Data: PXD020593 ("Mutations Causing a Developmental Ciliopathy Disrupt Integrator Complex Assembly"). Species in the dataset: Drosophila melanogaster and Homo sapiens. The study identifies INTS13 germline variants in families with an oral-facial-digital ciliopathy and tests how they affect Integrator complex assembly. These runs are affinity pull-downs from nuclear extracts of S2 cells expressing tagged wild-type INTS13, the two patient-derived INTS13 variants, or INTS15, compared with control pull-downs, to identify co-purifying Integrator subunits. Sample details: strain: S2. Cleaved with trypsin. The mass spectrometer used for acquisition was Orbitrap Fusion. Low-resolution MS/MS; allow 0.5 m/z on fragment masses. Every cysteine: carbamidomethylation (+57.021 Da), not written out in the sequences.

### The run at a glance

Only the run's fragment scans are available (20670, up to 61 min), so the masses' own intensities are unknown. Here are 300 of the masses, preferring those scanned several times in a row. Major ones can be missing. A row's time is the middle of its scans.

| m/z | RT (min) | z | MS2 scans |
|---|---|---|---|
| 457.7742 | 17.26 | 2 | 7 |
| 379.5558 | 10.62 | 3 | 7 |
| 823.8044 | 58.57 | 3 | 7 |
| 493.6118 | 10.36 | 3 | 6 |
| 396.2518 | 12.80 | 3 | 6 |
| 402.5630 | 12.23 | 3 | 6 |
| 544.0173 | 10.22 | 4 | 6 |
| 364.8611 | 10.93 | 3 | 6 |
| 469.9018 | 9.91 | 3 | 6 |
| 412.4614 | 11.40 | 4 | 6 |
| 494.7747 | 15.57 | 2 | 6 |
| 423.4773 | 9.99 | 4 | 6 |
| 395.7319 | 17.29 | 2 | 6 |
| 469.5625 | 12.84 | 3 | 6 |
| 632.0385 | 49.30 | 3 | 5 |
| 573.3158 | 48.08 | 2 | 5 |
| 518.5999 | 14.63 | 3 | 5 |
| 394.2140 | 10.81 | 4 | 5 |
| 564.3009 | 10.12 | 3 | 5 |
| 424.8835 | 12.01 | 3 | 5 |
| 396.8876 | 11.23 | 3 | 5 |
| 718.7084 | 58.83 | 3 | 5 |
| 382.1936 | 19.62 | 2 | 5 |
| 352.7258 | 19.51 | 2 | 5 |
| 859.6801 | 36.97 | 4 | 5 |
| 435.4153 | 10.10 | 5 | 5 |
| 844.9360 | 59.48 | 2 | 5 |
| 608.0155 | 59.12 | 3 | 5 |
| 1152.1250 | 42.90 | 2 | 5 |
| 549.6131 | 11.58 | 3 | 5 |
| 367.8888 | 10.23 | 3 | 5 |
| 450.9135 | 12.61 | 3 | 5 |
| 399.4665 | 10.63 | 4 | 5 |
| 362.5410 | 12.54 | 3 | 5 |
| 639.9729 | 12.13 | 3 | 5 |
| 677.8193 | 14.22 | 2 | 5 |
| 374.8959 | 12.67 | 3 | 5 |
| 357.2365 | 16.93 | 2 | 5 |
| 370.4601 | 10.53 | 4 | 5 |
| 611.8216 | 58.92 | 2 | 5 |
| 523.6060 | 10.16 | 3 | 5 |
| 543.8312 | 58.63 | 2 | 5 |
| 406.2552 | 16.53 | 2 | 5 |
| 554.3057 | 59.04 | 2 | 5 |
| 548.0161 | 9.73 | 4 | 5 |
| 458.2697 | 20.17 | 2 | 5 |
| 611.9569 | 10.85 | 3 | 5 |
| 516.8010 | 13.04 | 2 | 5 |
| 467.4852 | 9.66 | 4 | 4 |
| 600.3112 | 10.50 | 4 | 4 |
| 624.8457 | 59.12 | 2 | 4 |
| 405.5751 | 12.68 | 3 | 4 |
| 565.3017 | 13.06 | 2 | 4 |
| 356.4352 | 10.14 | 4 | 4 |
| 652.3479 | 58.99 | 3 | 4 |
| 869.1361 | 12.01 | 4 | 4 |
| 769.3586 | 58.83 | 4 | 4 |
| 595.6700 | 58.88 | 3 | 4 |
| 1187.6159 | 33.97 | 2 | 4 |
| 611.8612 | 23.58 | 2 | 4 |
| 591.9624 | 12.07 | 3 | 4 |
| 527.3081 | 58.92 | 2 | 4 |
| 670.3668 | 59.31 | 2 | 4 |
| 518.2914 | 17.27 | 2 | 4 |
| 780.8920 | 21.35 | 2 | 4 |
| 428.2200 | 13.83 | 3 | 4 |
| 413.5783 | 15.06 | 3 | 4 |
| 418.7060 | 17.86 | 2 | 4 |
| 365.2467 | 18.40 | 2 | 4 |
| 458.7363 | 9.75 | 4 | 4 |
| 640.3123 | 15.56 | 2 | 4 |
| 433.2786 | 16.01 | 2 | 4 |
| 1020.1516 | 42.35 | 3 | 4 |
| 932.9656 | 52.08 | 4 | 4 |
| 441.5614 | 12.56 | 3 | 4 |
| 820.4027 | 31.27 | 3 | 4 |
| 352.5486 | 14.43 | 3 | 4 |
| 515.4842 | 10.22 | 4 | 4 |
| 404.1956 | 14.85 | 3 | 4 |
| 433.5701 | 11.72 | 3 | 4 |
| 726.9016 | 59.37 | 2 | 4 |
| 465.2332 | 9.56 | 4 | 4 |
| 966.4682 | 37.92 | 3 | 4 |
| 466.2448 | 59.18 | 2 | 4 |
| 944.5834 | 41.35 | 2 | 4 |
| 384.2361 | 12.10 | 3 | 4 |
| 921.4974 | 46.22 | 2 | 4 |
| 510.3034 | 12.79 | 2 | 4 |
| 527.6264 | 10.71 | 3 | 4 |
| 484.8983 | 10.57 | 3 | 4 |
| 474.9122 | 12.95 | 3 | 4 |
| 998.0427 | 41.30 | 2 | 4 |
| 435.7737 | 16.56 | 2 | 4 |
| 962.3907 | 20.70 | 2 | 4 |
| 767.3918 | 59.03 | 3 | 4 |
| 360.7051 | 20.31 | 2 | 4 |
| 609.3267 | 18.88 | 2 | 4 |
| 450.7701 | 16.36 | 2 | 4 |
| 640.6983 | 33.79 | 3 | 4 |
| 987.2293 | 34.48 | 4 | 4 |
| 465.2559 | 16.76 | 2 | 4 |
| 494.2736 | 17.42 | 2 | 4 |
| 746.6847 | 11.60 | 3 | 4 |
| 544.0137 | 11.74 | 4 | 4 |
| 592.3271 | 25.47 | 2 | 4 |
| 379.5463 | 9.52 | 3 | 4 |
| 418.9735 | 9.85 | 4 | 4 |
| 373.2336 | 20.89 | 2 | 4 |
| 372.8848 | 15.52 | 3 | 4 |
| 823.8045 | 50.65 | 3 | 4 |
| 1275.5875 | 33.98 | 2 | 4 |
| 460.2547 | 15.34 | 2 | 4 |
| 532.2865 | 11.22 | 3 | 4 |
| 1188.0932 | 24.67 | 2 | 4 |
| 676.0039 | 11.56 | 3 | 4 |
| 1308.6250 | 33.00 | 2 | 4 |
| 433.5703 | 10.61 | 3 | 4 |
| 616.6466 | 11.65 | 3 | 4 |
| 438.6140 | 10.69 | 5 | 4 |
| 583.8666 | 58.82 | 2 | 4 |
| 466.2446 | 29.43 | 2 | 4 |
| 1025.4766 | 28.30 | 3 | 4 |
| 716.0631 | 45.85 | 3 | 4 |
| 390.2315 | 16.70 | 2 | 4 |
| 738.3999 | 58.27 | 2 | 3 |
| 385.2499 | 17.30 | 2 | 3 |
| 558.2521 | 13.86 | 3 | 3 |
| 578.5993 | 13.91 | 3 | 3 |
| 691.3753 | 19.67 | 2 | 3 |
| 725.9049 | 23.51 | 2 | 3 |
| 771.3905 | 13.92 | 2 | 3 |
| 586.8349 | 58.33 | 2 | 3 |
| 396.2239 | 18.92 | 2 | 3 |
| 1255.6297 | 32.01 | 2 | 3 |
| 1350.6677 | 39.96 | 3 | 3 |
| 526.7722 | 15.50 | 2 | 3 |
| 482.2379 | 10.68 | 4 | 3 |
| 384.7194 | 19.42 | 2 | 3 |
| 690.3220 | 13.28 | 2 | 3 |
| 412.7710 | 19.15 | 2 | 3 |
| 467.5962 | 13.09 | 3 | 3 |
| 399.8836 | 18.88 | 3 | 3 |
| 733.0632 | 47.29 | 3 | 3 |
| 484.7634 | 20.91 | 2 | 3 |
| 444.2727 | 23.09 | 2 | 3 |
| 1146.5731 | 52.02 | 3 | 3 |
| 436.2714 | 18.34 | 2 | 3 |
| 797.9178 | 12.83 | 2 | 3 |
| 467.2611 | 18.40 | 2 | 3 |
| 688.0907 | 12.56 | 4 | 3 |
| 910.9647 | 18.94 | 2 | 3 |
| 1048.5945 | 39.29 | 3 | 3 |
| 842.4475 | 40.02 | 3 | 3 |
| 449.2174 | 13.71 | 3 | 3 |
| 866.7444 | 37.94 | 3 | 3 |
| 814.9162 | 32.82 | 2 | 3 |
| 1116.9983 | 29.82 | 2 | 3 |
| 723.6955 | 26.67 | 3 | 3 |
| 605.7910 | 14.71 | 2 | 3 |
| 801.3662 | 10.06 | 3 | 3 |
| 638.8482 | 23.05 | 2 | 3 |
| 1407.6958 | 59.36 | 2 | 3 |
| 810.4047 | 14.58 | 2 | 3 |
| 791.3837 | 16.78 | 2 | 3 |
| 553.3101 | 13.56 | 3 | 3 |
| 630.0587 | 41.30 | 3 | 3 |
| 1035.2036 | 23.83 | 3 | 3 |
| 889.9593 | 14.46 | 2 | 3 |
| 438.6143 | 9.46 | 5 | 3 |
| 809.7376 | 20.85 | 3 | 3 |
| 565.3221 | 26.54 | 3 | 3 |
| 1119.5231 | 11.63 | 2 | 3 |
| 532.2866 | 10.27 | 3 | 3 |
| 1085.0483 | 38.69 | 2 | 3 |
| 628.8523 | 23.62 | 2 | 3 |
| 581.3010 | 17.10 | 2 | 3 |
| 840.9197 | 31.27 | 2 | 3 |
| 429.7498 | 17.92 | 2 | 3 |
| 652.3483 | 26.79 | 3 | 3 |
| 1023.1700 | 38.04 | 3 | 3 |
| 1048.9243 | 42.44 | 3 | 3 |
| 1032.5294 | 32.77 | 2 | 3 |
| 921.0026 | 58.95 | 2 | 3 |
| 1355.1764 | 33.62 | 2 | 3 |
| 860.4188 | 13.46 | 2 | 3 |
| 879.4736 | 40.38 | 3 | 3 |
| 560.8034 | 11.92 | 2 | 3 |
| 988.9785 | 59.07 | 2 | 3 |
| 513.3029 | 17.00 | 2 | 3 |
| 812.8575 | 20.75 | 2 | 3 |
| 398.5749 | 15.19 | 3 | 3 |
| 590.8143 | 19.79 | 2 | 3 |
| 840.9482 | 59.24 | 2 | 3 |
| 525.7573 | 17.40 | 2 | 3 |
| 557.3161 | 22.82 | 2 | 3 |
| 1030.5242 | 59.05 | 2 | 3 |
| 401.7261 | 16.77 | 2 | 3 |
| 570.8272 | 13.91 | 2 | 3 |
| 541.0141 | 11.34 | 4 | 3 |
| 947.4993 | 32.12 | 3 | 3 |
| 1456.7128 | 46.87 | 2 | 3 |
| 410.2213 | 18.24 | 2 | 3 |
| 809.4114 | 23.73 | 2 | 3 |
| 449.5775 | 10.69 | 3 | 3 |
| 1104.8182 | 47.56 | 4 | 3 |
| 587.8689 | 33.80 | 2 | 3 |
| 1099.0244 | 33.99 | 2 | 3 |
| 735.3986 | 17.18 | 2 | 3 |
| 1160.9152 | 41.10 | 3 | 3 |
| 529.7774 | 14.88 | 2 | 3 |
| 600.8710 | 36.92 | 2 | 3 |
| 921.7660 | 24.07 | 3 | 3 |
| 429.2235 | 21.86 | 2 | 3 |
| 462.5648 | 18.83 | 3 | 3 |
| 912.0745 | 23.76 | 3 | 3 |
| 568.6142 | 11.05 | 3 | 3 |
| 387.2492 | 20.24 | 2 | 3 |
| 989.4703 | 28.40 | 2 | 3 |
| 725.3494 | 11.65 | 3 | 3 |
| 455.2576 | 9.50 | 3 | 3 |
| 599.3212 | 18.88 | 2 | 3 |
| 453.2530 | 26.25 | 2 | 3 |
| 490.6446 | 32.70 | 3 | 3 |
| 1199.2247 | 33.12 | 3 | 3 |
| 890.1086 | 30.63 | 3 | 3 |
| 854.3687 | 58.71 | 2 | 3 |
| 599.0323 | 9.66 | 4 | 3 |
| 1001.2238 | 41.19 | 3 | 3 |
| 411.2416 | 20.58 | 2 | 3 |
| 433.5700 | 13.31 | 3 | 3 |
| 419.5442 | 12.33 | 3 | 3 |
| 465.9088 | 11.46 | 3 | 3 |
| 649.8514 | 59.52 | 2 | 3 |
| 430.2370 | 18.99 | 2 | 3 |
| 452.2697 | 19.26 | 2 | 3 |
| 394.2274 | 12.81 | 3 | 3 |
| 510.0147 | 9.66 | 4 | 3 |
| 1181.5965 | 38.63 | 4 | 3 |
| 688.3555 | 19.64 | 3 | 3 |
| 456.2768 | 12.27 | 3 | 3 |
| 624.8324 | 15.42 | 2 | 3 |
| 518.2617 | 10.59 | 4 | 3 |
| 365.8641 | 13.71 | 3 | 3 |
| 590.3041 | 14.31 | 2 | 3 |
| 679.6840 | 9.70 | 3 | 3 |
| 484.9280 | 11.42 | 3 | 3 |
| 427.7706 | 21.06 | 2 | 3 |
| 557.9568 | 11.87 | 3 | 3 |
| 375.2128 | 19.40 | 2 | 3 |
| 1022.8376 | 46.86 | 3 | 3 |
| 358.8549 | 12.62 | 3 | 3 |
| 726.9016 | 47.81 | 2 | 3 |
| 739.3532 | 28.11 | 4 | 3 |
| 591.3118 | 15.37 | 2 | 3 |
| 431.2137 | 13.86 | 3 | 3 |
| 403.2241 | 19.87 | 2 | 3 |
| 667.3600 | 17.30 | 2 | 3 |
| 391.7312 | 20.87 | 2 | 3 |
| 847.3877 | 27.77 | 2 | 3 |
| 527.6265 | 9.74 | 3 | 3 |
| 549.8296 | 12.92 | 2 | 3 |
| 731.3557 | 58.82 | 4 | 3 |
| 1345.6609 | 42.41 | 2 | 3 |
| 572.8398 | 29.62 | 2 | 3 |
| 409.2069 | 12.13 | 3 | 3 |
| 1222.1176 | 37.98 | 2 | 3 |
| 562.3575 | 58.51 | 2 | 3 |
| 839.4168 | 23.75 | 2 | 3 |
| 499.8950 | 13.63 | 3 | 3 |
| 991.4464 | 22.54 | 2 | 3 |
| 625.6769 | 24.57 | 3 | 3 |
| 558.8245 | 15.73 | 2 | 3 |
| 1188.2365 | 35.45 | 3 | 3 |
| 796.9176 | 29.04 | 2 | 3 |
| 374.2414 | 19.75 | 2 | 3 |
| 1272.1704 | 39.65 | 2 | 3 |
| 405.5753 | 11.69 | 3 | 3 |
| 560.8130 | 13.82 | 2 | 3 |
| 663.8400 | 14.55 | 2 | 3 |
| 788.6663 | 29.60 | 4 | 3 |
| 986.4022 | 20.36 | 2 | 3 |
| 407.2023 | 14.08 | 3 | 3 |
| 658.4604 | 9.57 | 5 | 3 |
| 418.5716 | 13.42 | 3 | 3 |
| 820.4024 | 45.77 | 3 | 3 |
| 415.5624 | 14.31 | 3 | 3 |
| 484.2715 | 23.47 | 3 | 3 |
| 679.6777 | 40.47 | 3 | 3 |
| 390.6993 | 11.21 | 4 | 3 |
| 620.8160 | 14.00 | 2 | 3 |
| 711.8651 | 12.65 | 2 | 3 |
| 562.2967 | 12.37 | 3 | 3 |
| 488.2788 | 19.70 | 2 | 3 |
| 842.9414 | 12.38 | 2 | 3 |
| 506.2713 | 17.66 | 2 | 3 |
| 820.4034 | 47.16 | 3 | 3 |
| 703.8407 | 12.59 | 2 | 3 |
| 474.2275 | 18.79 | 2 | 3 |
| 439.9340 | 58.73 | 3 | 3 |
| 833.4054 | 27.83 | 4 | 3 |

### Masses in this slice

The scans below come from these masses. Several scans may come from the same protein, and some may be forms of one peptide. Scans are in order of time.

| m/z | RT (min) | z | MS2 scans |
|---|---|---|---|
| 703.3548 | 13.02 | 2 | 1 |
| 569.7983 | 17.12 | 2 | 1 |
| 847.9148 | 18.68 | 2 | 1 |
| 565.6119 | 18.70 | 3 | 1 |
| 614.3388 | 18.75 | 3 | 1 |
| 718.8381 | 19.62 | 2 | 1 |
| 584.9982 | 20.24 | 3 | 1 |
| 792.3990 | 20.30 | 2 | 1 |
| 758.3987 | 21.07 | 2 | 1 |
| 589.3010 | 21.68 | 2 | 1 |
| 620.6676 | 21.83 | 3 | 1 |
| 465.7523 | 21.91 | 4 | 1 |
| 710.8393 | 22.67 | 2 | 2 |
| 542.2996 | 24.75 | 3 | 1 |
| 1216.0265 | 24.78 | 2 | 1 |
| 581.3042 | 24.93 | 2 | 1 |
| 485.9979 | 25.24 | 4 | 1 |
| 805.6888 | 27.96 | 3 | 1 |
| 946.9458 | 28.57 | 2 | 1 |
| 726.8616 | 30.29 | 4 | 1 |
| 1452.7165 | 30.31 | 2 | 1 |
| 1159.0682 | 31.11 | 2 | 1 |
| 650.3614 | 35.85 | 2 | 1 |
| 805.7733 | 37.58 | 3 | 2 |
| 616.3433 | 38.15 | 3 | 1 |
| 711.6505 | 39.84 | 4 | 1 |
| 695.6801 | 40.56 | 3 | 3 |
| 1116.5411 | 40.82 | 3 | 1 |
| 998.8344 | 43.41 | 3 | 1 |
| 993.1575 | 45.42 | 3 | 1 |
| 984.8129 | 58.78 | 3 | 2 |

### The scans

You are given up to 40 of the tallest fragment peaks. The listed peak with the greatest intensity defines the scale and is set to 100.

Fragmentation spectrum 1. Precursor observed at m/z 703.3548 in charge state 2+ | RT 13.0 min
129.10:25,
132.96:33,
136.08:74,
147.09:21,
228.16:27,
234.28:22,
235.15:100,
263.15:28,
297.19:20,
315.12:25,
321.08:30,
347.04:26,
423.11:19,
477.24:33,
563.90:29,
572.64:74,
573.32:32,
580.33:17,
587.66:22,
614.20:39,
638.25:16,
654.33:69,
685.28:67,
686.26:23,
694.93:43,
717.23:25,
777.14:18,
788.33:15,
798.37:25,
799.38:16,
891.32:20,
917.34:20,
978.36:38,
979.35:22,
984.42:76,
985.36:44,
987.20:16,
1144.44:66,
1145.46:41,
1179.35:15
Interpreted peaks: 228.16 -> b2; 297.19 -> b3-H2O; 315.12 -> b3; 777.14 -> y7; 891.32 -> y8; 917.34 -> b9; 978.36 -> y9; 979.35 -> y9 isotope
Potential peptides: {"INSLSNSNSNSIR": 0.90}

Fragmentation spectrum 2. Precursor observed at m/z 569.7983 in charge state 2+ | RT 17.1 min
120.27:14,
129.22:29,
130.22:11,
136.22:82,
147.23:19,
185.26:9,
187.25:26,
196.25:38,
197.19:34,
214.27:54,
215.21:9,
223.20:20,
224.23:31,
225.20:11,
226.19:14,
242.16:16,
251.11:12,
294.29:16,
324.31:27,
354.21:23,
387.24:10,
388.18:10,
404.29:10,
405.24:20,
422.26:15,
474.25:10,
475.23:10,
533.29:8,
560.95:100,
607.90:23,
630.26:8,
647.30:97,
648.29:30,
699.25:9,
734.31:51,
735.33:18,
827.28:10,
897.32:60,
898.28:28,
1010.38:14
Interpreted peaks: 120.27 -> imm. F; 129.22 -> y1-H2O; 136.22 -> imm. Y; 147.23 -> y1; 214.27 -> a2; 224.23 -> b2-H2O; 242.16 -> b2; 294.29 -> y2; 324.31 -> y5 2+; 387.24 -> b3-H2O; 404.29 -> y3-H2O; 405.24 -> b3; 422.26 -> y3; 474.25 -> b4-H2O; 475.23 -> b4-NH3; 533.29 -> y4-NH3; 560.95 -> prec-H2O 2+; 630.26 -> y5-NH3; 647.30 -> y5; 648.29 -> y5 isotope; 699.25 -> b6-H2O; 734.31 -> y6; 735.33 -> y6 isotope; 827.28 -> b7-H2O; 897.32 -> y7; 898.28 -> y7 isotope; 1010.38 -> y8
Potential peptides: {"QLYSPQQFK": 0.99}

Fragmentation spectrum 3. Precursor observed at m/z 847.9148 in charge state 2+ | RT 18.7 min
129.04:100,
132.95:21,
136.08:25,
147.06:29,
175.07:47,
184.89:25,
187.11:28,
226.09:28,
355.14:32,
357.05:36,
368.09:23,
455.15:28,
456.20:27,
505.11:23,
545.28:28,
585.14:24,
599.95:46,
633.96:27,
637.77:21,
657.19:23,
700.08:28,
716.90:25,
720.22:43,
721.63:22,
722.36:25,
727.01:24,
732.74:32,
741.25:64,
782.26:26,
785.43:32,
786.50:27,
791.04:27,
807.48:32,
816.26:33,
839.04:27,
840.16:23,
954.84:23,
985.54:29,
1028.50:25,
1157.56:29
Interpreted peaks: 129.04 -> y1-H2O; 136.08 -> imm. Y; 147.06 -> y1; 187.11 -> a2; 357.05 -> b3-H2O; 505.11 -> y5; 741.25 -> y7; 839.04 -> prec-H2O 2+; 1028.50 -> y9; 1157.56 -> y10
Potential peptides: {"ITCYETWHVVSTAK": 0.90}

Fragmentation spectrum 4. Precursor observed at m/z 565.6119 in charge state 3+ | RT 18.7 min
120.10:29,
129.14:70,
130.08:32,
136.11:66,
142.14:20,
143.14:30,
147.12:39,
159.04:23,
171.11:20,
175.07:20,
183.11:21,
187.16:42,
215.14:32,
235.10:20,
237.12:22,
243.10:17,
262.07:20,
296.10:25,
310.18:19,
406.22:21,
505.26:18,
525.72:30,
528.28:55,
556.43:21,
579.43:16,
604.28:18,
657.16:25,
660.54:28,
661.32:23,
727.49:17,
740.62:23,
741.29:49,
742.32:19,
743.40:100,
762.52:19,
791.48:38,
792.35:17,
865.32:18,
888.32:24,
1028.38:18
Same neutral mass as scan 3, at another charge and at about the same time. Recurring here: that scan's y1, y5 and y9.
Interpreted peaks: 129.14 -> y1-H2O; 136.11 -> imm. Y; 147.12 -> y1; 159.04 -> imm. W; 187.16 -> a2; 215.14 -> b2; 310.18 -> y8 3+; 406.22 -> y4; 505.26 -> y5; 528.28 -> y13 3+; 579.43 -> y10 2+; 604.28 -> y6; 741.29 -> y7 or y12 2+; 791.48 -> y13 2+; 1028.38 -> y9
Potential peptides: {"ITCYETWHVVSTAK": 0.99}

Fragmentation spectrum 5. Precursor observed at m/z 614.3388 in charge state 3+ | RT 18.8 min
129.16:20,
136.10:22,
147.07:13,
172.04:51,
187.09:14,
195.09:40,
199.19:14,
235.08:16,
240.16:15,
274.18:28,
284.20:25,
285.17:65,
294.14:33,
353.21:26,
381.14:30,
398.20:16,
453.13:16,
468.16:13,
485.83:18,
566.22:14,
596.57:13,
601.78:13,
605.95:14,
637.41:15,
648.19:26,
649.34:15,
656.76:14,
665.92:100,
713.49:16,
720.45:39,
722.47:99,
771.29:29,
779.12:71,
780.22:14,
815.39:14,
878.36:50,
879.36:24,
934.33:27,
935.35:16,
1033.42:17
Interpreted peaks: 129.16 -> y1-H2O; 147.07 -> y1; 172.04 -> b2; 284.20 -> y2; 285.17 -> b3; 381.14 -> y3; 398.20 -> b4; 468.16 -> y4; 637.41 -> y12 2+; 656.76 -> y13-H2O 2+; 665.92 -> y13 2+; 713.49 -> y14-H2O 2+; 722.47 -> y14 2+; 779.12 -> y15 2+; 878.36 -> y8; 879.36 -> y8 isotope
Potential peptides: {"GNLLLGGSNHPLSISPHK": 0.99}

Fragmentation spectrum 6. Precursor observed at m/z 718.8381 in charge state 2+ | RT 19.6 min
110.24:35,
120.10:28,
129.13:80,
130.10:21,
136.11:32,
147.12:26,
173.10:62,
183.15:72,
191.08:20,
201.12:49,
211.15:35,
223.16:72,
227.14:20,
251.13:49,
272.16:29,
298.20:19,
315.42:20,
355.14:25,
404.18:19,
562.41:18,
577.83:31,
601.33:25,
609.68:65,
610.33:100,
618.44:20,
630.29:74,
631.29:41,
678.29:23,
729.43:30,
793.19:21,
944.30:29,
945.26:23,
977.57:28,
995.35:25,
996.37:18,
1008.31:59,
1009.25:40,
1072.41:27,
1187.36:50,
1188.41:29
Interpreted peaks: 191.08 -> a2; 201.12 -> b2-H2O; 272.16 -> y2; 298.20 -> b3-H2O; 609.68 -> y10 2+; 678.29 -> y5; 793.19 -> y6; 1008.31 -> y8; 1009.25 -> y8 isotope
Potential peptides: {"FAPLSQDQMM[Oxidation]PR": 0.45, "FAPLSQDQM[Oxidation]MPR": 0.45}

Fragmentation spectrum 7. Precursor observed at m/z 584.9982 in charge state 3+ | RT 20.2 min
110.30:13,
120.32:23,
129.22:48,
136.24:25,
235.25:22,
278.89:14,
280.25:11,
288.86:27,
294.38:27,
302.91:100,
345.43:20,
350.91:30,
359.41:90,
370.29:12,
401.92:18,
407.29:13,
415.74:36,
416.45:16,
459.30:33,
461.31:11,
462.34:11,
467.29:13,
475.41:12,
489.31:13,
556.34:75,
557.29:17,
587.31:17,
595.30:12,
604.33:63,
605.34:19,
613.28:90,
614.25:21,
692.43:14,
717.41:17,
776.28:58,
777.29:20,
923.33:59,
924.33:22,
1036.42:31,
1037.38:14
Interpreted peaks: 129.22 -> b2 2+; 136.24 -> imm. Y; 278.89 -> y6 2+; 302.91 -> b5 2+; 359.41 -> b6 2+; 370.29 -> b3; 415.74 -> b7 2+; 459.30 -> y5; 462.34 -> y9 2+; 467.29 -> b4; 489.31 -> b8 2+; 556.34 -> y6; 557.29 -> y6 isotope; 587.31 -> b5-NH3; 595.30 -> y7-H2O; 604.33 -> b5; 605.34 -> b5 isotope; 613.28 -> y7; 614.25 -> y7 isotope; 692.43 -> y13 2+; 717.41 -> b6; 776.28 -> y8; 777.29 -> y8 isotope; 923.33 -> y9; 924.33 -> y9 isotope; 1036.42 -> y10; 1037.38 -> y10 isotope
Potential peptides: {"KQLPHLLFYGPPGTGK": 0.99}

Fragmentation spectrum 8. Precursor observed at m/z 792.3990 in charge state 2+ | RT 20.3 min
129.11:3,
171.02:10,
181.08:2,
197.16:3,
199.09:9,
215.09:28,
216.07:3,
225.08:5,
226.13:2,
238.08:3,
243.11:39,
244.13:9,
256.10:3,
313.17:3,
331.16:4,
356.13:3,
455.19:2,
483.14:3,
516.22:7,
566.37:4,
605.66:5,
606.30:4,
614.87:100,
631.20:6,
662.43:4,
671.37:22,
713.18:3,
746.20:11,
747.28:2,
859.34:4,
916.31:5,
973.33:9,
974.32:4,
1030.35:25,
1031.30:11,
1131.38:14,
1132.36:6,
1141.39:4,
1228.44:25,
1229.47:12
Interpreted peaks: 129.11 -> y1-H2O; 215.09 -> a2; 225.08 -> b2-H2O; 243.11 -> b2; 313.17 -> y3-H2O; 331.16 -> y3; 356.13 -> b3; 516.22 -> y5; 566.37 -> y12 2+; 605.66 -> y13-H2O 2+; 614.87 -> y13 2+; 631.20 -> y6; 671.37 -> y14 2+; 746.20 -> y7; 747.28 -> y7 isotope; 859.34 -> y8; 916.31 -> y9; 973.33 -> y10; 974.32 -> y10 isotope; 1030.35 -> y11; 1031.30 -> y11 isotope; 1131.38 -> y12; 1132.36 -> y12 isotope; 1228.44 -> y13; 1229.47 -> y13 isotope
Potential peptides: {"EILPTGGGIDDANSPK": 0.99}

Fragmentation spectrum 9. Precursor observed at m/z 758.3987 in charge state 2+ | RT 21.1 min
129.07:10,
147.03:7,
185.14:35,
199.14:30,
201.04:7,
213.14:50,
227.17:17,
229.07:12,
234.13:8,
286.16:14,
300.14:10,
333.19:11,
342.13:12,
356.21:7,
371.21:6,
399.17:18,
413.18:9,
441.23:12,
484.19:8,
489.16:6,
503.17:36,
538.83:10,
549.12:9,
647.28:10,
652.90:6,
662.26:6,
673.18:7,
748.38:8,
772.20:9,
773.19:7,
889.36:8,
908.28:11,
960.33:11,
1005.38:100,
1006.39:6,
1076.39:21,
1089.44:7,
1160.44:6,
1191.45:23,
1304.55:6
Interpreted peaks: 129.07 -> y1-H2O; 147.03 -> y1; 199.14 -> a2; 227.17 -> b2; 356.21 -> b3; 399.17 -> a4; 549.12 -> y5; 662.26 -> y6; 772.20 -> y7-H2O; 889.36 -> y8; 960.33 -> y9; 1089.44 -> y10; 1160.44 -> y11
Potential peptides: {"IIEAEAVQITEDGK": 0.99}

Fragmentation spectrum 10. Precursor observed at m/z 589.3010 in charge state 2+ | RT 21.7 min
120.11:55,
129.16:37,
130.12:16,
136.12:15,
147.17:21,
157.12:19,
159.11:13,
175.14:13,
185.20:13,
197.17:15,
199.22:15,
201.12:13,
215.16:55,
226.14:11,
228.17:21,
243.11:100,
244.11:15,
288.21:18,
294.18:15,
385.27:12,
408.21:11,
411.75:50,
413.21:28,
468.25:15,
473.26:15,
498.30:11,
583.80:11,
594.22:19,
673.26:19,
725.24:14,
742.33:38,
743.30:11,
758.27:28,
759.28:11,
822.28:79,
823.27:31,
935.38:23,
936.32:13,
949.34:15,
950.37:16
Interpreted peaks: 129.16 -> y1-H2O; 147.17 -> y1; 215.16 -> a2; 243.11 -> b2; 408.21 -> y3; 411.75 -> y7 2+; 468.25 -> y8 2+; 594.22 -> y5; 725.24 -> y6; 822.28 -> y7; 823.27 -> y7 isotope; 935.38 -> y8; 936.32 -> y8 isotope
Potential peptides: {"LELPMSVM[Oxidation]NK": 0.98}

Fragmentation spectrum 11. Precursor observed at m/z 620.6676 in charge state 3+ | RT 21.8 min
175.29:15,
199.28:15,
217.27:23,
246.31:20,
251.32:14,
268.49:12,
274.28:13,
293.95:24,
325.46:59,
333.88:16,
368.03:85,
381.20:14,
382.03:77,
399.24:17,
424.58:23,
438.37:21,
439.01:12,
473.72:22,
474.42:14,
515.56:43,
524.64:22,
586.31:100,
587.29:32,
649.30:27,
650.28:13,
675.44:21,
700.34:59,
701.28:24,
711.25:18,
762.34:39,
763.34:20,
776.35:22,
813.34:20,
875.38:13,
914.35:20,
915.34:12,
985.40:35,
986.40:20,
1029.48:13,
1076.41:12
Interpreted peaks: 175.29 -> y1; 325.46 -> b5 2+; 382.03 -> b6 2+; 438.37 -> b7 2+; 473.72 -> b8 2+; 524.64 -> b9 2+; 586.31 -> y5; 587.29 -> y5 isotope; 649.30 -> b5; 650.28 -> b5 isotope; 700.34 -> y6; 701.28 -> y6 isotope; 762.34 -> b6; 763.34 -> b6 isotope; 813.34 -> y7; 875.38 -> b7; 914.35 -> y8; 915.34 -> y8 isotope; 985.40 -> y9; 986.40 -> y9 isotope; 1029.48 -> b9-H2O
Potential peptides: {"LHFHNIIATLNPNAER": 0.99}

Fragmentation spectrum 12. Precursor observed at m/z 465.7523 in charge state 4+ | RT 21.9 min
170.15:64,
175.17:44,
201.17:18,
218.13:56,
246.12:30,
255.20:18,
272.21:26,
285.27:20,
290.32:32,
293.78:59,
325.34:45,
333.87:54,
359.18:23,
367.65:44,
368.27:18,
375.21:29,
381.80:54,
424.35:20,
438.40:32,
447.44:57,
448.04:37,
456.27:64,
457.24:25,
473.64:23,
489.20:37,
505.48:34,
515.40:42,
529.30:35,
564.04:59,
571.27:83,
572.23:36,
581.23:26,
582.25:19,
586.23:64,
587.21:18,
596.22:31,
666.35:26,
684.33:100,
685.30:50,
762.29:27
Same neutral mass as scan 11, at another charge and at about the same time. Shared peaks include that scan's b5 2+, b6, b6 2+, b7 2+, b8 2+, y1 and y5.
Interpreted peaks: 175.17 -> y1; 293.78 -> y5 2+; 325.34 -> b5 2+; 375.21 -> y3; 381.80 -> b6 2+; 438.40 -> b7 2+; 473.64 -> b8 2+; 489.20 -> y4; 581.23 -> b10 2+; 586.23 -> y5; 587.21 -> y5 isotope; 762.29 -> b6
Potential peptides: {"LHFHNIIATLNPNAER": 0.99}

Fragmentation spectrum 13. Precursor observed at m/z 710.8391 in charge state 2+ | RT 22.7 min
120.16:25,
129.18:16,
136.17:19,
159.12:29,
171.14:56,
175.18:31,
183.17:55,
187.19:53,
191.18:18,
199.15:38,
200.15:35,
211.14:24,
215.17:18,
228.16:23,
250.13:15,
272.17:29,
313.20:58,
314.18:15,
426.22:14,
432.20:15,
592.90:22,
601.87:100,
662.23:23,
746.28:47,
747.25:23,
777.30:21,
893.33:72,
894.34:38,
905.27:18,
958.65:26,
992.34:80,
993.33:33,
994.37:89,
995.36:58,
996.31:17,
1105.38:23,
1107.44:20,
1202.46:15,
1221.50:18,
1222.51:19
Interpreted peaks: 175.18 -> y1; 191.18 -> a2; 272.17 -> y2; 592.90 -> y10-H2O 2+; 601.87 -> y10 2+; 662.23 -> y5; 777.30 -> y6; 905.27 -> y7; 992.34 -> y8; 993.33 -> y8 isotope; 1105.38 -> y9; 1202.46 -> y10
Potential peptides: {"FAPLSQDQMMPR": 0.99}

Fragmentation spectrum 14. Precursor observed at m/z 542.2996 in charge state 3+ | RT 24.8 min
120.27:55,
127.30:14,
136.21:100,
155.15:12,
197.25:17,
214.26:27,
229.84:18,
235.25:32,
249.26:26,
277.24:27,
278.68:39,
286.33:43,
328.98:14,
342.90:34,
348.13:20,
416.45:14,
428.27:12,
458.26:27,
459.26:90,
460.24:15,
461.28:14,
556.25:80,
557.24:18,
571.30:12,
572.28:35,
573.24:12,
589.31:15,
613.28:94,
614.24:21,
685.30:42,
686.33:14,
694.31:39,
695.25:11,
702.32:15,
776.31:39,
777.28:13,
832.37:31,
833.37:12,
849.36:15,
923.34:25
Compared with scan 7, this peptide measures about 128.10 Da lighter. Recurring here: that scan's y5, y6, y6 2+, y7, y8 and y9. Moved by the same mass: that scan's b6 to 589.31 (b5 here).
Interpreted peaks: 136.21 -> imm. Y; 278.68 -> y6 2+; 416.45 -> b7-H2O 2+; 458.26 -> b4-H2O; 459.26 -> y5; 460.24 -> y5 isotope; 556.25 -> y6; 557.24 -> y6 isotope; 571.30 -> b5-H2O; 572.28 -> b5-NH3; 573.24 -> b5-NH3 isotope; 589.31 -> b5; 613.28 -> y7; 614.24 -> y7 isotope; 702.32 -> b6 or b13-H2O 2+; 776.31 -> y8; 777.28 -> y8 isotope; 849.36 -> b7; 923.34 -> y9
Potential peptides: {"QLPHLLFYGPPGTGK": 0.90}

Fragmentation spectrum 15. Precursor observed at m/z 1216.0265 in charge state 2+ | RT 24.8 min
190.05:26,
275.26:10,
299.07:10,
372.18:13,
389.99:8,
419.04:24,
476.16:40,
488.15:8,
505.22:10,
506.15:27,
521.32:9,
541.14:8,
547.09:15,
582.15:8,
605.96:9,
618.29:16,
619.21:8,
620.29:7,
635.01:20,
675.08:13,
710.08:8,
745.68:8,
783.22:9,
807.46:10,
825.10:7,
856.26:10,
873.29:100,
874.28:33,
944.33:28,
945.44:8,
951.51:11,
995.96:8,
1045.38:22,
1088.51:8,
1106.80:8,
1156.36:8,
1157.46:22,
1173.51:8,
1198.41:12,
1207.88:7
Interpreted peaks: 190.05 -> b1; 275.26 -> y2; 372.18 -> y3-NH3; 419.04 -> b3; 476.16 -> y4; 488.15 -> b4-H2O; 506.15 -> b4; 547.09 -> y5; 618.29 -> y6; 619.21 -> y6 isotope; 635.01 -> b5-H2O; 675.08 -> y7; 710.08 -> b6; 825.10 -> b7; 856.26 -> y9-NH3; 873.29 -> y9; 874.28 -> y9 isotope; 944.33 -> y10; 945.44 -> y10 isotope; 1045.38 -> y11; 1157.46 -> b10; 1173.51 -> y12; 1207.88 -> prec-NH3 2+
Potential peptides: {"[Acetyl]-M[Oxidation]NDSFGDFNATQTAPTGAASNQK": 0.99}

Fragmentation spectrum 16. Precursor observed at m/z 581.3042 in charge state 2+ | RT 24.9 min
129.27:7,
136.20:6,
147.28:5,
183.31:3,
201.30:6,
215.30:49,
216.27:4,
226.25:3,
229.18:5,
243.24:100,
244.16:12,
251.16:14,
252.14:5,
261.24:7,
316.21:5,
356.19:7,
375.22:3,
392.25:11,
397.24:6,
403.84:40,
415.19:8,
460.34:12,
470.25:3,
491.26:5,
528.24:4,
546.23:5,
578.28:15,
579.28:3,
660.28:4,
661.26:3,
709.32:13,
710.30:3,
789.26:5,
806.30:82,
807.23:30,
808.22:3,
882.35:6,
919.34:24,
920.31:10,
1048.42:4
Against scan 10, the neutral mass is about 15.99 Da lighter. The peaks in common include that scan's b2 and y1. Shifted by that mass, divided by the ion's charge: that scan's y3 to 392.25, y5 to 578.28, y6 to 709.32, y7 to 806.30, y7 2+ to 403.84.
Interpreted peaks: 147.28 -> y1; 215.30 -> a2; 243.24 -> b2; 261.24 -> y2; 356.19 -> b3; 375.22 -> y3-NH3; 392.25 -> y3; 403.84 -> y7 2+; 460.34 -> y8 2+; 491.26 -> y4; 578.28 -> y5; 579.28 -> y5 isotope; 709.32 -> y6; 710.30 -> y6 isotope; 789.26 -> y7-NH3; 806.30 -> y7; 807.23 -> y7 isotope; 919.34 -> y8; 920.31 -> y8 isotope; 1048.42 -> y9
Potential peptides: {"LELPMSVMNK": 0.99}

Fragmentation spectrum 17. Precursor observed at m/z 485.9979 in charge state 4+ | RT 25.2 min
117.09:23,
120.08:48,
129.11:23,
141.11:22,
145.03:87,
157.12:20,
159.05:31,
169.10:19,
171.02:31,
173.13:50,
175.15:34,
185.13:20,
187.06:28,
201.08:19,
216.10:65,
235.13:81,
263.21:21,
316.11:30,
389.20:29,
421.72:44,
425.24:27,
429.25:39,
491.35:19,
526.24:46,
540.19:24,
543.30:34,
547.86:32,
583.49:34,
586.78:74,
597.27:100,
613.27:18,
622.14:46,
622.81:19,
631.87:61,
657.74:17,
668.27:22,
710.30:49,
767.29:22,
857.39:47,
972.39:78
Interpreted peaks: 120.08 -> imm. F; 157.12 -> y1-H2O; 175.15 -> y1; 235.13 -> a2; 263.21 -> b2; 421.72 -> y11 3+; 425.24 -> y3; 491.35 -> y8 2+; 540.19 -> y4; 547.86 -> y9 2+; 583.49 -> y10 2+; 622.81 -> y11-H2O 2+; 631.87 -> y11 2+; 668.27 -> y5; 767.29 -> y6
Potential peptides: {"DFGEETPALDVVKDHLR": 0.99}

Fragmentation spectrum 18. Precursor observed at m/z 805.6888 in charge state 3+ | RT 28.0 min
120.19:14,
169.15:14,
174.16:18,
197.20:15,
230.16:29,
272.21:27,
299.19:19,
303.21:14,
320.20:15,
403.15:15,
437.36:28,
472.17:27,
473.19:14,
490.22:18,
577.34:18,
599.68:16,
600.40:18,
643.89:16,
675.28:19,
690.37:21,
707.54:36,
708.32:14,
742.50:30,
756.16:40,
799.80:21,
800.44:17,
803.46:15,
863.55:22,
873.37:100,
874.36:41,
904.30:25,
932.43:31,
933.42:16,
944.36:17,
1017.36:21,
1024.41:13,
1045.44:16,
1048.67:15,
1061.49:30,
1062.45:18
Against scan 15, this peptide measures about 15.99 Da lighter. Shared peaks include that scan's y7, y9, y10 and y11. Moved by the same mass: scan 15's b1 to 174.16, b3 to 403.15, b4 to 490.22.
Interpreted peaks: 120.19 -> imm. F; 174.16 -> b1; 403.15 -> b3; 437.36 -> y9 2+; 472.17 -> b4-H2O; 490.22 -> b4; 675.28 -> y7; 799.80 -> prec-H2O 3+; 873.37 -> y9; 874.36 -> y9 isotope; 944.36 -> y10; 1045.44 -> y11
Potential peptides: {"[Acetyl]-MNDSFGDFNATQTAPTGAASNQK": 0.90}

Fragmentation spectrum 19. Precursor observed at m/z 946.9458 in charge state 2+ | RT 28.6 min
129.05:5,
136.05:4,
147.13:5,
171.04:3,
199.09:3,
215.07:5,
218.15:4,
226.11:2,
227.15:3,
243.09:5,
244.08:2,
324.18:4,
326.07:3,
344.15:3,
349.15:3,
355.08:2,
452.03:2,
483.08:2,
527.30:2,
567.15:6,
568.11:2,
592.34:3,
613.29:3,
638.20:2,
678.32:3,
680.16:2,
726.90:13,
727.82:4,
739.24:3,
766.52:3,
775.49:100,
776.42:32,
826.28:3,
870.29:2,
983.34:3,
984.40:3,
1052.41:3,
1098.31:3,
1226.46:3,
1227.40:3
Interpreted peaks: 129.05 -> y1-H2O; 147.13 -> y1; 215.07 -> a2; 218.15 -> y2; 243.09 -> b2; 326.07 -> b3-H2O; 344.15 -> b3; 349.15 -> y3; 567.15 -> y5; 568.11 -> y5 isotope; 638.20 -> y6; 678.32 -> y13 2+; 726.90 -> y14 2+; 739.24 -> y7; 775.49 -> y15 2+; 870.29 -> y8; 983.34 -> y9; 1098.31 -> y10; 1226.46 -> y12
Potential peptides: {"ELTPPEGADLMTASMMAK": 0.99}

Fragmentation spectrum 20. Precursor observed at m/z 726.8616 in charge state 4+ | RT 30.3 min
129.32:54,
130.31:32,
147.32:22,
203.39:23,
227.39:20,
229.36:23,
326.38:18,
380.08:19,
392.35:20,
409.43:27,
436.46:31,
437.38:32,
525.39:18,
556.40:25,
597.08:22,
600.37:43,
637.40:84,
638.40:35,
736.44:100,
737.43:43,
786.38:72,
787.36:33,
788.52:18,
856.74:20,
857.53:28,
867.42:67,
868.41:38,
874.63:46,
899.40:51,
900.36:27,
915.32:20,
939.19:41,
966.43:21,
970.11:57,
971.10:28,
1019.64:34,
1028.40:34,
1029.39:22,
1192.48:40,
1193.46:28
Interpreted peaks: 147.32 -> y1; 229.36 -> b2 or y2-NH3; 392.35 -> y3-NH3; 409.43 -> y3; 437.38 -> b4; 597.08 -> y10 2+; 600.37 -> b5; 637.40 -> y5; 638.40 -> y5 isotope; 736.44 -> y6; 737.43 -> y6 isotope; 786.38 -> b6; 787.36 -> b6 isotope; 856.74 -> b15 2+; 867.42 -> y7; 868.41 -> y7 isotope; 874.63 -> y16 2+; 899.40 -> b7; 900.36 -> b7 isotope; 939.19 -> y17 2+; 966.43 -> y8; 970.11 -> b17 2+; 1019.64 -> b18 2+; 1028.40 -> b8; 1029.39 -> b8 isotope; 1192.48 -> y10; 1193.46 -> y10 isotope
Potential peptides: {"IDAHYWLEEGDALKAPEVMVNNYVK": 0.99}

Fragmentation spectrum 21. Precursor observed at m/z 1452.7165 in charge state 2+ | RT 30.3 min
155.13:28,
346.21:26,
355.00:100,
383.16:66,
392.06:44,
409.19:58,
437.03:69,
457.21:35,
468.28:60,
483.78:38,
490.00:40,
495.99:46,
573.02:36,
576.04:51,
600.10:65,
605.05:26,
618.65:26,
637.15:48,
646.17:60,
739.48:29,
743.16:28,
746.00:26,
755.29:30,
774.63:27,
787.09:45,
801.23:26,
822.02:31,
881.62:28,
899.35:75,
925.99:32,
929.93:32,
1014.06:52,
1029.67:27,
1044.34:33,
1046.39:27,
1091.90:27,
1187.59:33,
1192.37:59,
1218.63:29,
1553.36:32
Same neutral mass as scan 20, at another charge and at about the same time. The peaks in common include that scan's b4, b5, b7, y3, y5 and y10.
Interpreted peaks: 392.06 -> y3-NH3; 409.19 -> y3; 437.03 -> b4; 600.10 -> b5; 637.15 -> y5; 899.35 -> b7; 1192.37 -> y10
Potential peptides: {"IDAHYWLEEGDALKAPEVMVNNYVK": 0.90}

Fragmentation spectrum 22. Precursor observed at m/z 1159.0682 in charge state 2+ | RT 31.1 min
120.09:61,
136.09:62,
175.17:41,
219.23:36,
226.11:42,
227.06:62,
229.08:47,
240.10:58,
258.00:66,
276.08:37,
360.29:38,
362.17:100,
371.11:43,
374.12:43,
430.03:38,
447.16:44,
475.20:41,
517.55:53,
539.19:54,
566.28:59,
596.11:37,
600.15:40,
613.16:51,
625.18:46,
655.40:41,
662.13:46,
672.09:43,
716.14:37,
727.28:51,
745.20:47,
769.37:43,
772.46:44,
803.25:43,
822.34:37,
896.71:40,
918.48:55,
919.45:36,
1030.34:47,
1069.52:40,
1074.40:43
Interpreted peaks: 175.17 -> y1; 219.23 -> a2; 229.08 -> b2-H2O; 362.17 -> b3; 447.16 -> y4; 475.20 -> b4; 803.25 -> y7; 918.48 -> y8; 919.45 -> y8 isotope
Potential peptides: {"FVDLLQESPDGVVDLNEASNR": 0.90}

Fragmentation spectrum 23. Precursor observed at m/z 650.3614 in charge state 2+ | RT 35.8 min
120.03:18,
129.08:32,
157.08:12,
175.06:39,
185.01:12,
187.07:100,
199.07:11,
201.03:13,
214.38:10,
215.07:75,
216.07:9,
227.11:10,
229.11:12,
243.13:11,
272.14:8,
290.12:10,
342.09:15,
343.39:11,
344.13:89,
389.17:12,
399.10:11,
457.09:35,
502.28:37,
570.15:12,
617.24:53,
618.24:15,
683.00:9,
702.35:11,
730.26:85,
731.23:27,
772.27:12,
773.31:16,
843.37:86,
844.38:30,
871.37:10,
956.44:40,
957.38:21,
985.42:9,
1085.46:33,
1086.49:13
Interpreted peaks: 157.08 -> y1-H2O; 175.06 -> y1; 187.07 -> a2; 215.07 -> b2; 272.14 -> y2-H2O; 290.12 -> y2; 344.13 -> b3; 389.17 -> y3; 457.09 -> b4; 502.28 -> y4; 570.15 -> b5; 617.24 -> y5; 618.24 -> y5 isotope; 730.26 -> y6; 731.23 -> y6 isotope; 843.37 -> y7; 844.38 -> y7 isotope; 956.44 -> y8; 957.38 -> y8 isotope; 1085.46 -> y9; 1086.49 -> y9 isotope
Potential peptides: {"DVEILLDIVDR": 0.99}

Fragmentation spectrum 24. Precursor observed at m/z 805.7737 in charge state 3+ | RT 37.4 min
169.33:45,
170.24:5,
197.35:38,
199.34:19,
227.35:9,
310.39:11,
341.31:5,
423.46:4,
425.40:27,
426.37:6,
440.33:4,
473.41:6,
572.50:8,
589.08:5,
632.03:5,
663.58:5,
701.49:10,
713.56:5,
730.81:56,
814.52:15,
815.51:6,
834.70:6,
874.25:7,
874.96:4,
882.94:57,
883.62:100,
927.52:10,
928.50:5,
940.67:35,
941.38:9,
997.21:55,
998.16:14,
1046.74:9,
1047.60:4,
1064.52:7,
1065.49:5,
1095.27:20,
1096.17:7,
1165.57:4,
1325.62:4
Interpreted peaks: 199.34 -> a2; 227.35 -> b2; 423.46 -> b4; 473.41 -> y4; 572.50 -> y5; 589.08 -> y15 3+; 663.58 -> y11 2+; 701.49 -> y6; 730.81 -> y19 3+; 814.52 -> y7; 815.51 -> y7 isotope; 874.25 -> y15-H2O 2+; 882.94 -> y15 2+; 927.52 -> y8; 928.50 -> y8 isotope; 940.67 -> y16 2+; 997.21 -> y17 2+; 1046.74 -> y18 2+ or y9-H2O; 1064.52 -> y9; 1065.49 -> y9 isotope; 1095.27 -> y19 2+; 1165.57 -> y10; 1325.62 -> y11
Potential peptides: {"LLPVLDPNEVCTHLLEVLNAR": 0.99}

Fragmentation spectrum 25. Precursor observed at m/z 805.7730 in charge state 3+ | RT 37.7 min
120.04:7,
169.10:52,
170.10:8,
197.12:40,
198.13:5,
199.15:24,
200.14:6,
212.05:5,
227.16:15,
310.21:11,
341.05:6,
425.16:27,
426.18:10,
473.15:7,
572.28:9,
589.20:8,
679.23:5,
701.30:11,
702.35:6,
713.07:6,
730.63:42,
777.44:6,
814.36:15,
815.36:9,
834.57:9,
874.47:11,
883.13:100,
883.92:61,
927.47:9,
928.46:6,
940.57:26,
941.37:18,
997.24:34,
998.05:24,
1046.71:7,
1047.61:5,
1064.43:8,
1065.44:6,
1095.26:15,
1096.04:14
The same precursor as scan 24 and at about the same time. Shared peaks include scan 24's y8, y9, y15 2+, y15 3+, y16 2+, y17 2+, y19 2+ and y19 3+.
Interpreted peaks: 199.15 -> a2; 212.05 -> b4 2+; 227.16 -> b2; 473.15 -> y4; 572.28 -> y5; 589.20 -> y15 3+; 701.30 -> y6; 702.35 -> y6 isotope; 713.07 -> y12 2+; 730.63 -> y19 3+; 777.44 -> y13 2+; 814.36 -> y7; 815.36 -> y7 isotope; 834.57 -> y14 2+; 883.13 -> y15 2+; 927.47 -> y8; 928.46 -> y8 isotope; 940.57 -> y16 2+; 997.24 -> y17 2+; 1046.71 -> y18 2+; 1064.43 -> y9; 1065.44 -> y9 isotope; 1095.26 -> y19 2+
Potential peptides: {"LLPVLDPNEVCTHLLEVLNAR": 0.99}

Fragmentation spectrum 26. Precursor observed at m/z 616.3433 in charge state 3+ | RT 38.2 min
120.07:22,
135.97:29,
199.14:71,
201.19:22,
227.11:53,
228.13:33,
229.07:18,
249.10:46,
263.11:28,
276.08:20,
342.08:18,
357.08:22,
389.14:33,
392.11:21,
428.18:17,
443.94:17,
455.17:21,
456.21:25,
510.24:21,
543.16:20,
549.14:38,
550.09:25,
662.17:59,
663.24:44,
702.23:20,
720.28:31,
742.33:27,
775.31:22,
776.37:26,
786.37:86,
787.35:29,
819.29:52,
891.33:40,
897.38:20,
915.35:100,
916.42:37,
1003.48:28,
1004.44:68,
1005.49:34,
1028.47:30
Interpreted peaks: 135.97 -> imm. Y; 249.10 -> a2; 276.08 -> y2; 389.14 -> y3; 392.11 -> b3; 702.23 -> b6-H2O; 720.28 -> b6; 786.37 -> y7; 787.35 -> y7 isotope; 819.29 -> b7; 897.38 -> y8-H2O; 915.35 -> y8; 916.42 -> y8 isotope; 1028.47 -> y9
Potential peptides: {"IYDITNVLEGINILEK": 0.90}

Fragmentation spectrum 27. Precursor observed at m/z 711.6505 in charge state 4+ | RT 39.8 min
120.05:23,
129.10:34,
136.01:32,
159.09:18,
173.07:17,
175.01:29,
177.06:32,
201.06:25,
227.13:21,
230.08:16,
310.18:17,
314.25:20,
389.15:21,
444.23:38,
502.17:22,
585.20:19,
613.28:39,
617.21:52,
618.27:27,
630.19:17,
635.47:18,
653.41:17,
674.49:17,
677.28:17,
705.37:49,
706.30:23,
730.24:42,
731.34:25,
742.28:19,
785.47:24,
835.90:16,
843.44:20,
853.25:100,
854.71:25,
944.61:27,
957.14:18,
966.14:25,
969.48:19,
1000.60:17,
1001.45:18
Against scan 23, the neutral mass is about 1543.86 Da heavier. The peaks in common include scan 23's y1, y3, y4, y5, y6 and y7.
Interpreted peaks: 175.01 -> y1; 389.15 -> y3; 502.17 -> y4; 617.21 -> y5; 618.27 -> y5 isotope; 630.19 -> b18 3+; 677.28 -> a7; 705.37 -> b7; 706.30 -> b7 isotope; 730.24 -> y6; 731.34 -> y6 isotope; 843.44 -> y7; 944.61 -> b18 2+; 957.14 -> y17 2+; 1001.45 -> b19 2+
Potential peptides: {"HVNLLGAPETVATIKDVEILLDIVDR": 0.90}

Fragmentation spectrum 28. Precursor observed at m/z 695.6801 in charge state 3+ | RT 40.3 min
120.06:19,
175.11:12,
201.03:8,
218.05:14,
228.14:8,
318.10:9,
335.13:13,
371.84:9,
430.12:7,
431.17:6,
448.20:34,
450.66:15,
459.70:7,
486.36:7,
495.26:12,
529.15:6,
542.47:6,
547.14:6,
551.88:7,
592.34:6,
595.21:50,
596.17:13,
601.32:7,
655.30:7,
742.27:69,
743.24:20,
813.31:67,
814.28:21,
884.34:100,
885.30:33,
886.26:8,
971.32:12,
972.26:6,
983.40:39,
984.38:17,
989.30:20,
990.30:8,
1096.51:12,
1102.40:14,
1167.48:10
Interpreted peaks: 120.06 -> imm. F; 175.11 -> y1; 218.05 -> b2; 318.10 -> y2-NH3; 335.13 -> y2; 371.84 -> y5 2+; 448.20 -> y3; 450.66 -> b9-H2O 2+; 459.70 -> b9 2+; 486.36 -> b10-H2O 2+; 495.26 -> b10 2+; 529.15 -> b5-H2O; 547.14 -> b5; 551.88 -> b11 2+; 592.34 -> b12-H2O 2+; 595.21 -> y4; 596.17 -> y4 isotope; 601.32 -> b12 2+; 742.27 -> y5; 743.24 -> y5 isotope; 813.31 -> y6; 814.28 -> y6 isotope; 884.34 -> y7; 885.30 -> y7 isotope; 971.32 -> b10-H2O; 972.26 -> b10-H2O isotope; 983.40 -> y8; 984.38 -> y8 isotope; 989.30 -> b10; 990.30 -> b10 isotope; 1096.51 -> y9; 1102.40 -> b11; 1167.48 -> y10
Potential peptides: {"GCTEVAQTAALVAAFFICR": 0.99}

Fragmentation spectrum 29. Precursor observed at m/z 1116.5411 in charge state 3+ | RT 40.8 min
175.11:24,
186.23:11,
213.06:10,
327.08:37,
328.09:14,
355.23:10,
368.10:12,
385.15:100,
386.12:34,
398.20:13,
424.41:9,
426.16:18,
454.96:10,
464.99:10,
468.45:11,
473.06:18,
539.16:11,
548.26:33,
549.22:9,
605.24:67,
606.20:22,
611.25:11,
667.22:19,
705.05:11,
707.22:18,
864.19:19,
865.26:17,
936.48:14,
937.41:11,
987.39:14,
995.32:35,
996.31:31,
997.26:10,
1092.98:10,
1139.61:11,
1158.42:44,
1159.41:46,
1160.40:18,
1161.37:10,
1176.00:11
Interpreted peaks: 175.11 -> y1; 213.06 -> b2; 327.08 -> b3; 368.10 -> y3-NH3; 385.15 -> y3; 386.12 -> y3 isotope; 398.20 -> a4; 426.16 -> b4; 539.16 -> b5; 548.26 -> y4; 549.22 -> y4 isotope; 605.24 -> y5; 606.20 -> y5 isotope; 667.22 -> b6; 864.19 -> y7; 936.48 -> b9-H2O; 995.32 -> y8; 1158.42 -> y9
Potential peptides: {"VLNVLQSTVMAFDTVNEDNVYMCVGYPLR": 0.90}

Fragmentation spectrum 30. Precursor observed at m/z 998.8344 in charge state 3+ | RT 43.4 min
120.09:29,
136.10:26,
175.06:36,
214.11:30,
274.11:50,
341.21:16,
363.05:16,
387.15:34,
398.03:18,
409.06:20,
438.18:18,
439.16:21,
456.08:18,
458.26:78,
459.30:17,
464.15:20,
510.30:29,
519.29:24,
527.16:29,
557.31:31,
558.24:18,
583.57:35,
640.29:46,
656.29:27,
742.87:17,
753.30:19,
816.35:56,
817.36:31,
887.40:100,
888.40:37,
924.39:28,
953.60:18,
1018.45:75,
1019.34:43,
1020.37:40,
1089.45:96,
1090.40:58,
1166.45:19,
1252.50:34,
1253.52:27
Interpreted peaks: 120.09 -> imm. F; 136.10 -> imm. Y; 175.06 -> y1; 214.11 -> a2; 274.11 -> y2; 341.21 -> b3; 387.15 -> y3; 438.18 -> b4-H2O; 439.16 -> b4-NH3; 456.08 -> b4; 458.26 -> y4; 459.30 -> y4 isotope; 519.29 -> b10 2+; 527.16 -> b5; 557.31 -> y5; 640.29 -> b12 2+; 656.29 -> y6; 742.87 -> b14 2+; 753.30 -> b7; 816.35 -> y7; 817.36 -> y7 isotope; 887.40 -> y8; 888.40 -> y8 isotope; 924.39 -> b9; 953.60 -> b17 2+; 1018.45 -> y9; 1019.34 -> y9 isotope; 1089.45 -> y10; 1090.40 -> y10 isotope; 1166.45 -> b11; 1252.50 -> y11; 1253.52 -> y11 isotope
Potential peptides: {"QIVDAPEGNIELFGMQYAMACVVAIVR": 0.99}

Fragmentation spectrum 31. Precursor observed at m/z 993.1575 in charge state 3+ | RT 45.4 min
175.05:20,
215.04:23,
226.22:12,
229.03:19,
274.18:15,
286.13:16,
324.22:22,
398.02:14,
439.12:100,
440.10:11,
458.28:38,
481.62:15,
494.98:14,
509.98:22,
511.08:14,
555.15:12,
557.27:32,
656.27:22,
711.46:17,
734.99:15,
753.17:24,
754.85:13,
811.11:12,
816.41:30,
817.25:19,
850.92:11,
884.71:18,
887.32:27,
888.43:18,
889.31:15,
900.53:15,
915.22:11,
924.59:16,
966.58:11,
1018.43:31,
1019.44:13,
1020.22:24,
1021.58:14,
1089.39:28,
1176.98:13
Compared with scan 30, the neutral mass is about 17.03 Da lighter. The peaks in common include scan 30's y2, y4, y5, y6, y7, y8, y9 and y10. Shifted by that mass: that scan's b3 to 324.22, b4 to 439.12.
Interpreted peaks: 175.05 -> y1; 274.18 -> y2; 324.22 -> b3; 439.12 -> b4; 440.10 -> b4 isotope; 458.28 -> y4; 509.98 -> b5 or y9 2+; 557.27 -> y5; 656.27 -> y6; 816.41 -> y7; 817.25 -> y7 isotope; 887.32 -> y8; 888.43 -> y8 isotope; 915.22 -> y16 2+; 1018.43 -> y9; 1019.44 -> y9 isotope; 1020.22 -> b10; 1089.39 -> y10; 1176.98 -> y21-H2O 2+
Potential peptides: {"[Gln->pyro-Glu]-QIVDAPEGNIELFGMQYAMACVVAIVR": 0.99}

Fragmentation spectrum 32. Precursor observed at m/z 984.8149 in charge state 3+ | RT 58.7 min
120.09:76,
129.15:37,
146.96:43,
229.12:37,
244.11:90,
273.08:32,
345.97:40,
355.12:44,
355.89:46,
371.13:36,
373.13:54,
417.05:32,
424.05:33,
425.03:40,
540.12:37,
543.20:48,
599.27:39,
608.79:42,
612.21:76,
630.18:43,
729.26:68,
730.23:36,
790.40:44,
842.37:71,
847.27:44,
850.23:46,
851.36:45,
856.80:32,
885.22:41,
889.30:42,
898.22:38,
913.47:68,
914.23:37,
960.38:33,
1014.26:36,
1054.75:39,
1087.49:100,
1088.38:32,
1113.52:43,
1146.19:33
Interpreted peaks: 120.09 -> imm. F; 146.96 -> y1; 244.11 -> y2; 371.13 -> b6; 373.13 -> y3; 424.05 -> b7-H2O; 543.20 -> y5; 608.79 -> b17 2+; 630.18 -> y6; 729.26 -> y7; 730.23 -> y7 isotope; 790.40 -> b20 2+; 842.37 -> y8; 913.47 -> y9; 1087.49 -> y11; 1088.38 -> y11 isotope
Potential peptides: {"GGAGAGAGASSGSGSIADFTASQSSAIVSGLEPK": 0.90}

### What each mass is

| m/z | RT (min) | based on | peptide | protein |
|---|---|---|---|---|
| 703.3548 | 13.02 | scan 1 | INSLSNSNSNSIR | FI19420p1 (Q9VZ00) |
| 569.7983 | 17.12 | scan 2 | QLYSPQQFK | RfC3 |
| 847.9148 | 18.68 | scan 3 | ITCYETWHVVSTAK | FI19420p1 (Q9VZ00) |
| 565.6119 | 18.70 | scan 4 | ITCYETWHVVSTAK | FI19420p1 (Q9VZ00) |
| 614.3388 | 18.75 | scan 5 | GNLLLGGSNHPLSISPHK | FI19420p1 (Q9VZ00) |
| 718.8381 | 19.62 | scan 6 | FAPLSQDQMM[Oxidation]PR (site uncertain) | RfC3 |
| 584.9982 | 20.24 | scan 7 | KQLPHLLFYGPPGTGK | RfC3 |
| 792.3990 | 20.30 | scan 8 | EILPTGGGIDDANSPK | FI19420p1 (Q9VZ00) |
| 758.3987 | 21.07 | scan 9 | IIEAEAVQITEDGK | RfC3 |
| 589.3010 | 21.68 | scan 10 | LELPMSVM[Oxidation]NK | RfC3 |
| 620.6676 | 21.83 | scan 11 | LHFHNIIATLNPNAER | isoQC |
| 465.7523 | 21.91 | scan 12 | LHFHNIIATLNPNAER | isoQC |
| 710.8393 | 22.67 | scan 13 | FAPLSQDQMMPR | RfC3 |
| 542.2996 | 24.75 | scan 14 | QLPHLLFYGPPGTGK | RfC3 |
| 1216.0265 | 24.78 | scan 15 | [Acetyl]-M[Oxidation]NDSFGDFNATQTAPTGAASNQK | a variant or close relative of CG9273-PA (C0MJ04) |
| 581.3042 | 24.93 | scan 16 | LELPMSVMNK | RfC3 |
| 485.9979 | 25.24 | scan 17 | DFGEETPALDVVKDHLR | RpS12 |
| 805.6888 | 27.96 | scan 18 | [Acetyl]-MNDSFGDFNATQTAPTGAASNQK | a variant or close relative of CG9273-PA (C0MJ04) |
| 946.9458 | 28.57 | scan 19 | ELTPPEGADLMTASMMAK | ens |
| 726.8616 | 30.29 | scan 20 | IDAHYWLEEGDALKAPEVMVNNYVK | CG9273-PA (C0MJ04) |
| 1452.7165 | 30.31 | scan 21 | IDAHYWLEEGDALKAPEVMVNNYVK | CG9273-PA (C0MJ04) |
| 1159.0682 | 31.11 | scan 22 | FVDLLQESPDGVVDLNEASNR | E2f1 |
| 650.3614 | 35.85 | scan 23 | DVEILLDIVDR | FI19420p1 (Q9VZ00) |
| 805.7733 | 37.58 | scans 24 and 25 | LLPVLDPNEVCTHLLEVLNAR | CG9273-PA (C0MJ04) |
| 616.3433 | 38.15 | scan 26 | IYDITNVLEGINILEK | E2f1 |
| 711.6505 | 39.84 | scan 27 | HVNLLGAPETVATIKDVEILLDIVDR | FI19420p1 (Q9VZ00) |
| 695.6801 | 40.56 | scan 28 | GCTEVAQTAALVAAFFICR | RfC3 |
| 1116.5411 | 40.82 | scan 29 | VLNVLQSTVMAFDTVNEDNVYMCVGYPLR | RfC3 |
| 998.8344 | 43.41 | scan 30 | QIVDAPEGNIELFGMQYAMACVVAIVR | CG9273-PA (C0MJ04) |
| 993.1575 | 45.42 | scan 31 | [Gln->pyro-Glu]-QIVDAPEGNIELFGMQYAMACVVAIVR | CG9273-PA (C0MJ04) |
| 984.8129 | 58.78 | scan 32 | GGAGAGAGASSGSGSIADFTASQSSAIVSGLEPK | CG9273-PA (C0MJ04) |

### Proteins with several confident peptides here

- Scans 1, 3, 4, 5, 8, 23 and 27: 6 peptides of FI19420p1 (Dmel\CG1737, Q9VZ00). These scans cover residues 114-131, 424-436, 742-757, 777-790 and 904-929 of its 943 residues.
- Scans 2, 6, 7, 9, 10, 13, 14, 16, 28 and 29: 8 peptides of Activator 1 subunit 5 (RfC3, Q9VKW3). These scans cover residues 42-57, 67-75, 165-176, 180-193, 207-235, 283-292 and 307-325 of its 332 residues.
- Scans 15, 18, 20, 21, 24, 25, 30, 31 and 32: 5 peptides of CG9273-PA (CG9273, C0MJ04) or of its close relatives.
- Scans 22 and 26: 2 peptides of Transcription factor E2f1 (E2f1, Q27368). These scans cover residues 266-286 and 294-309 of its 805 residues.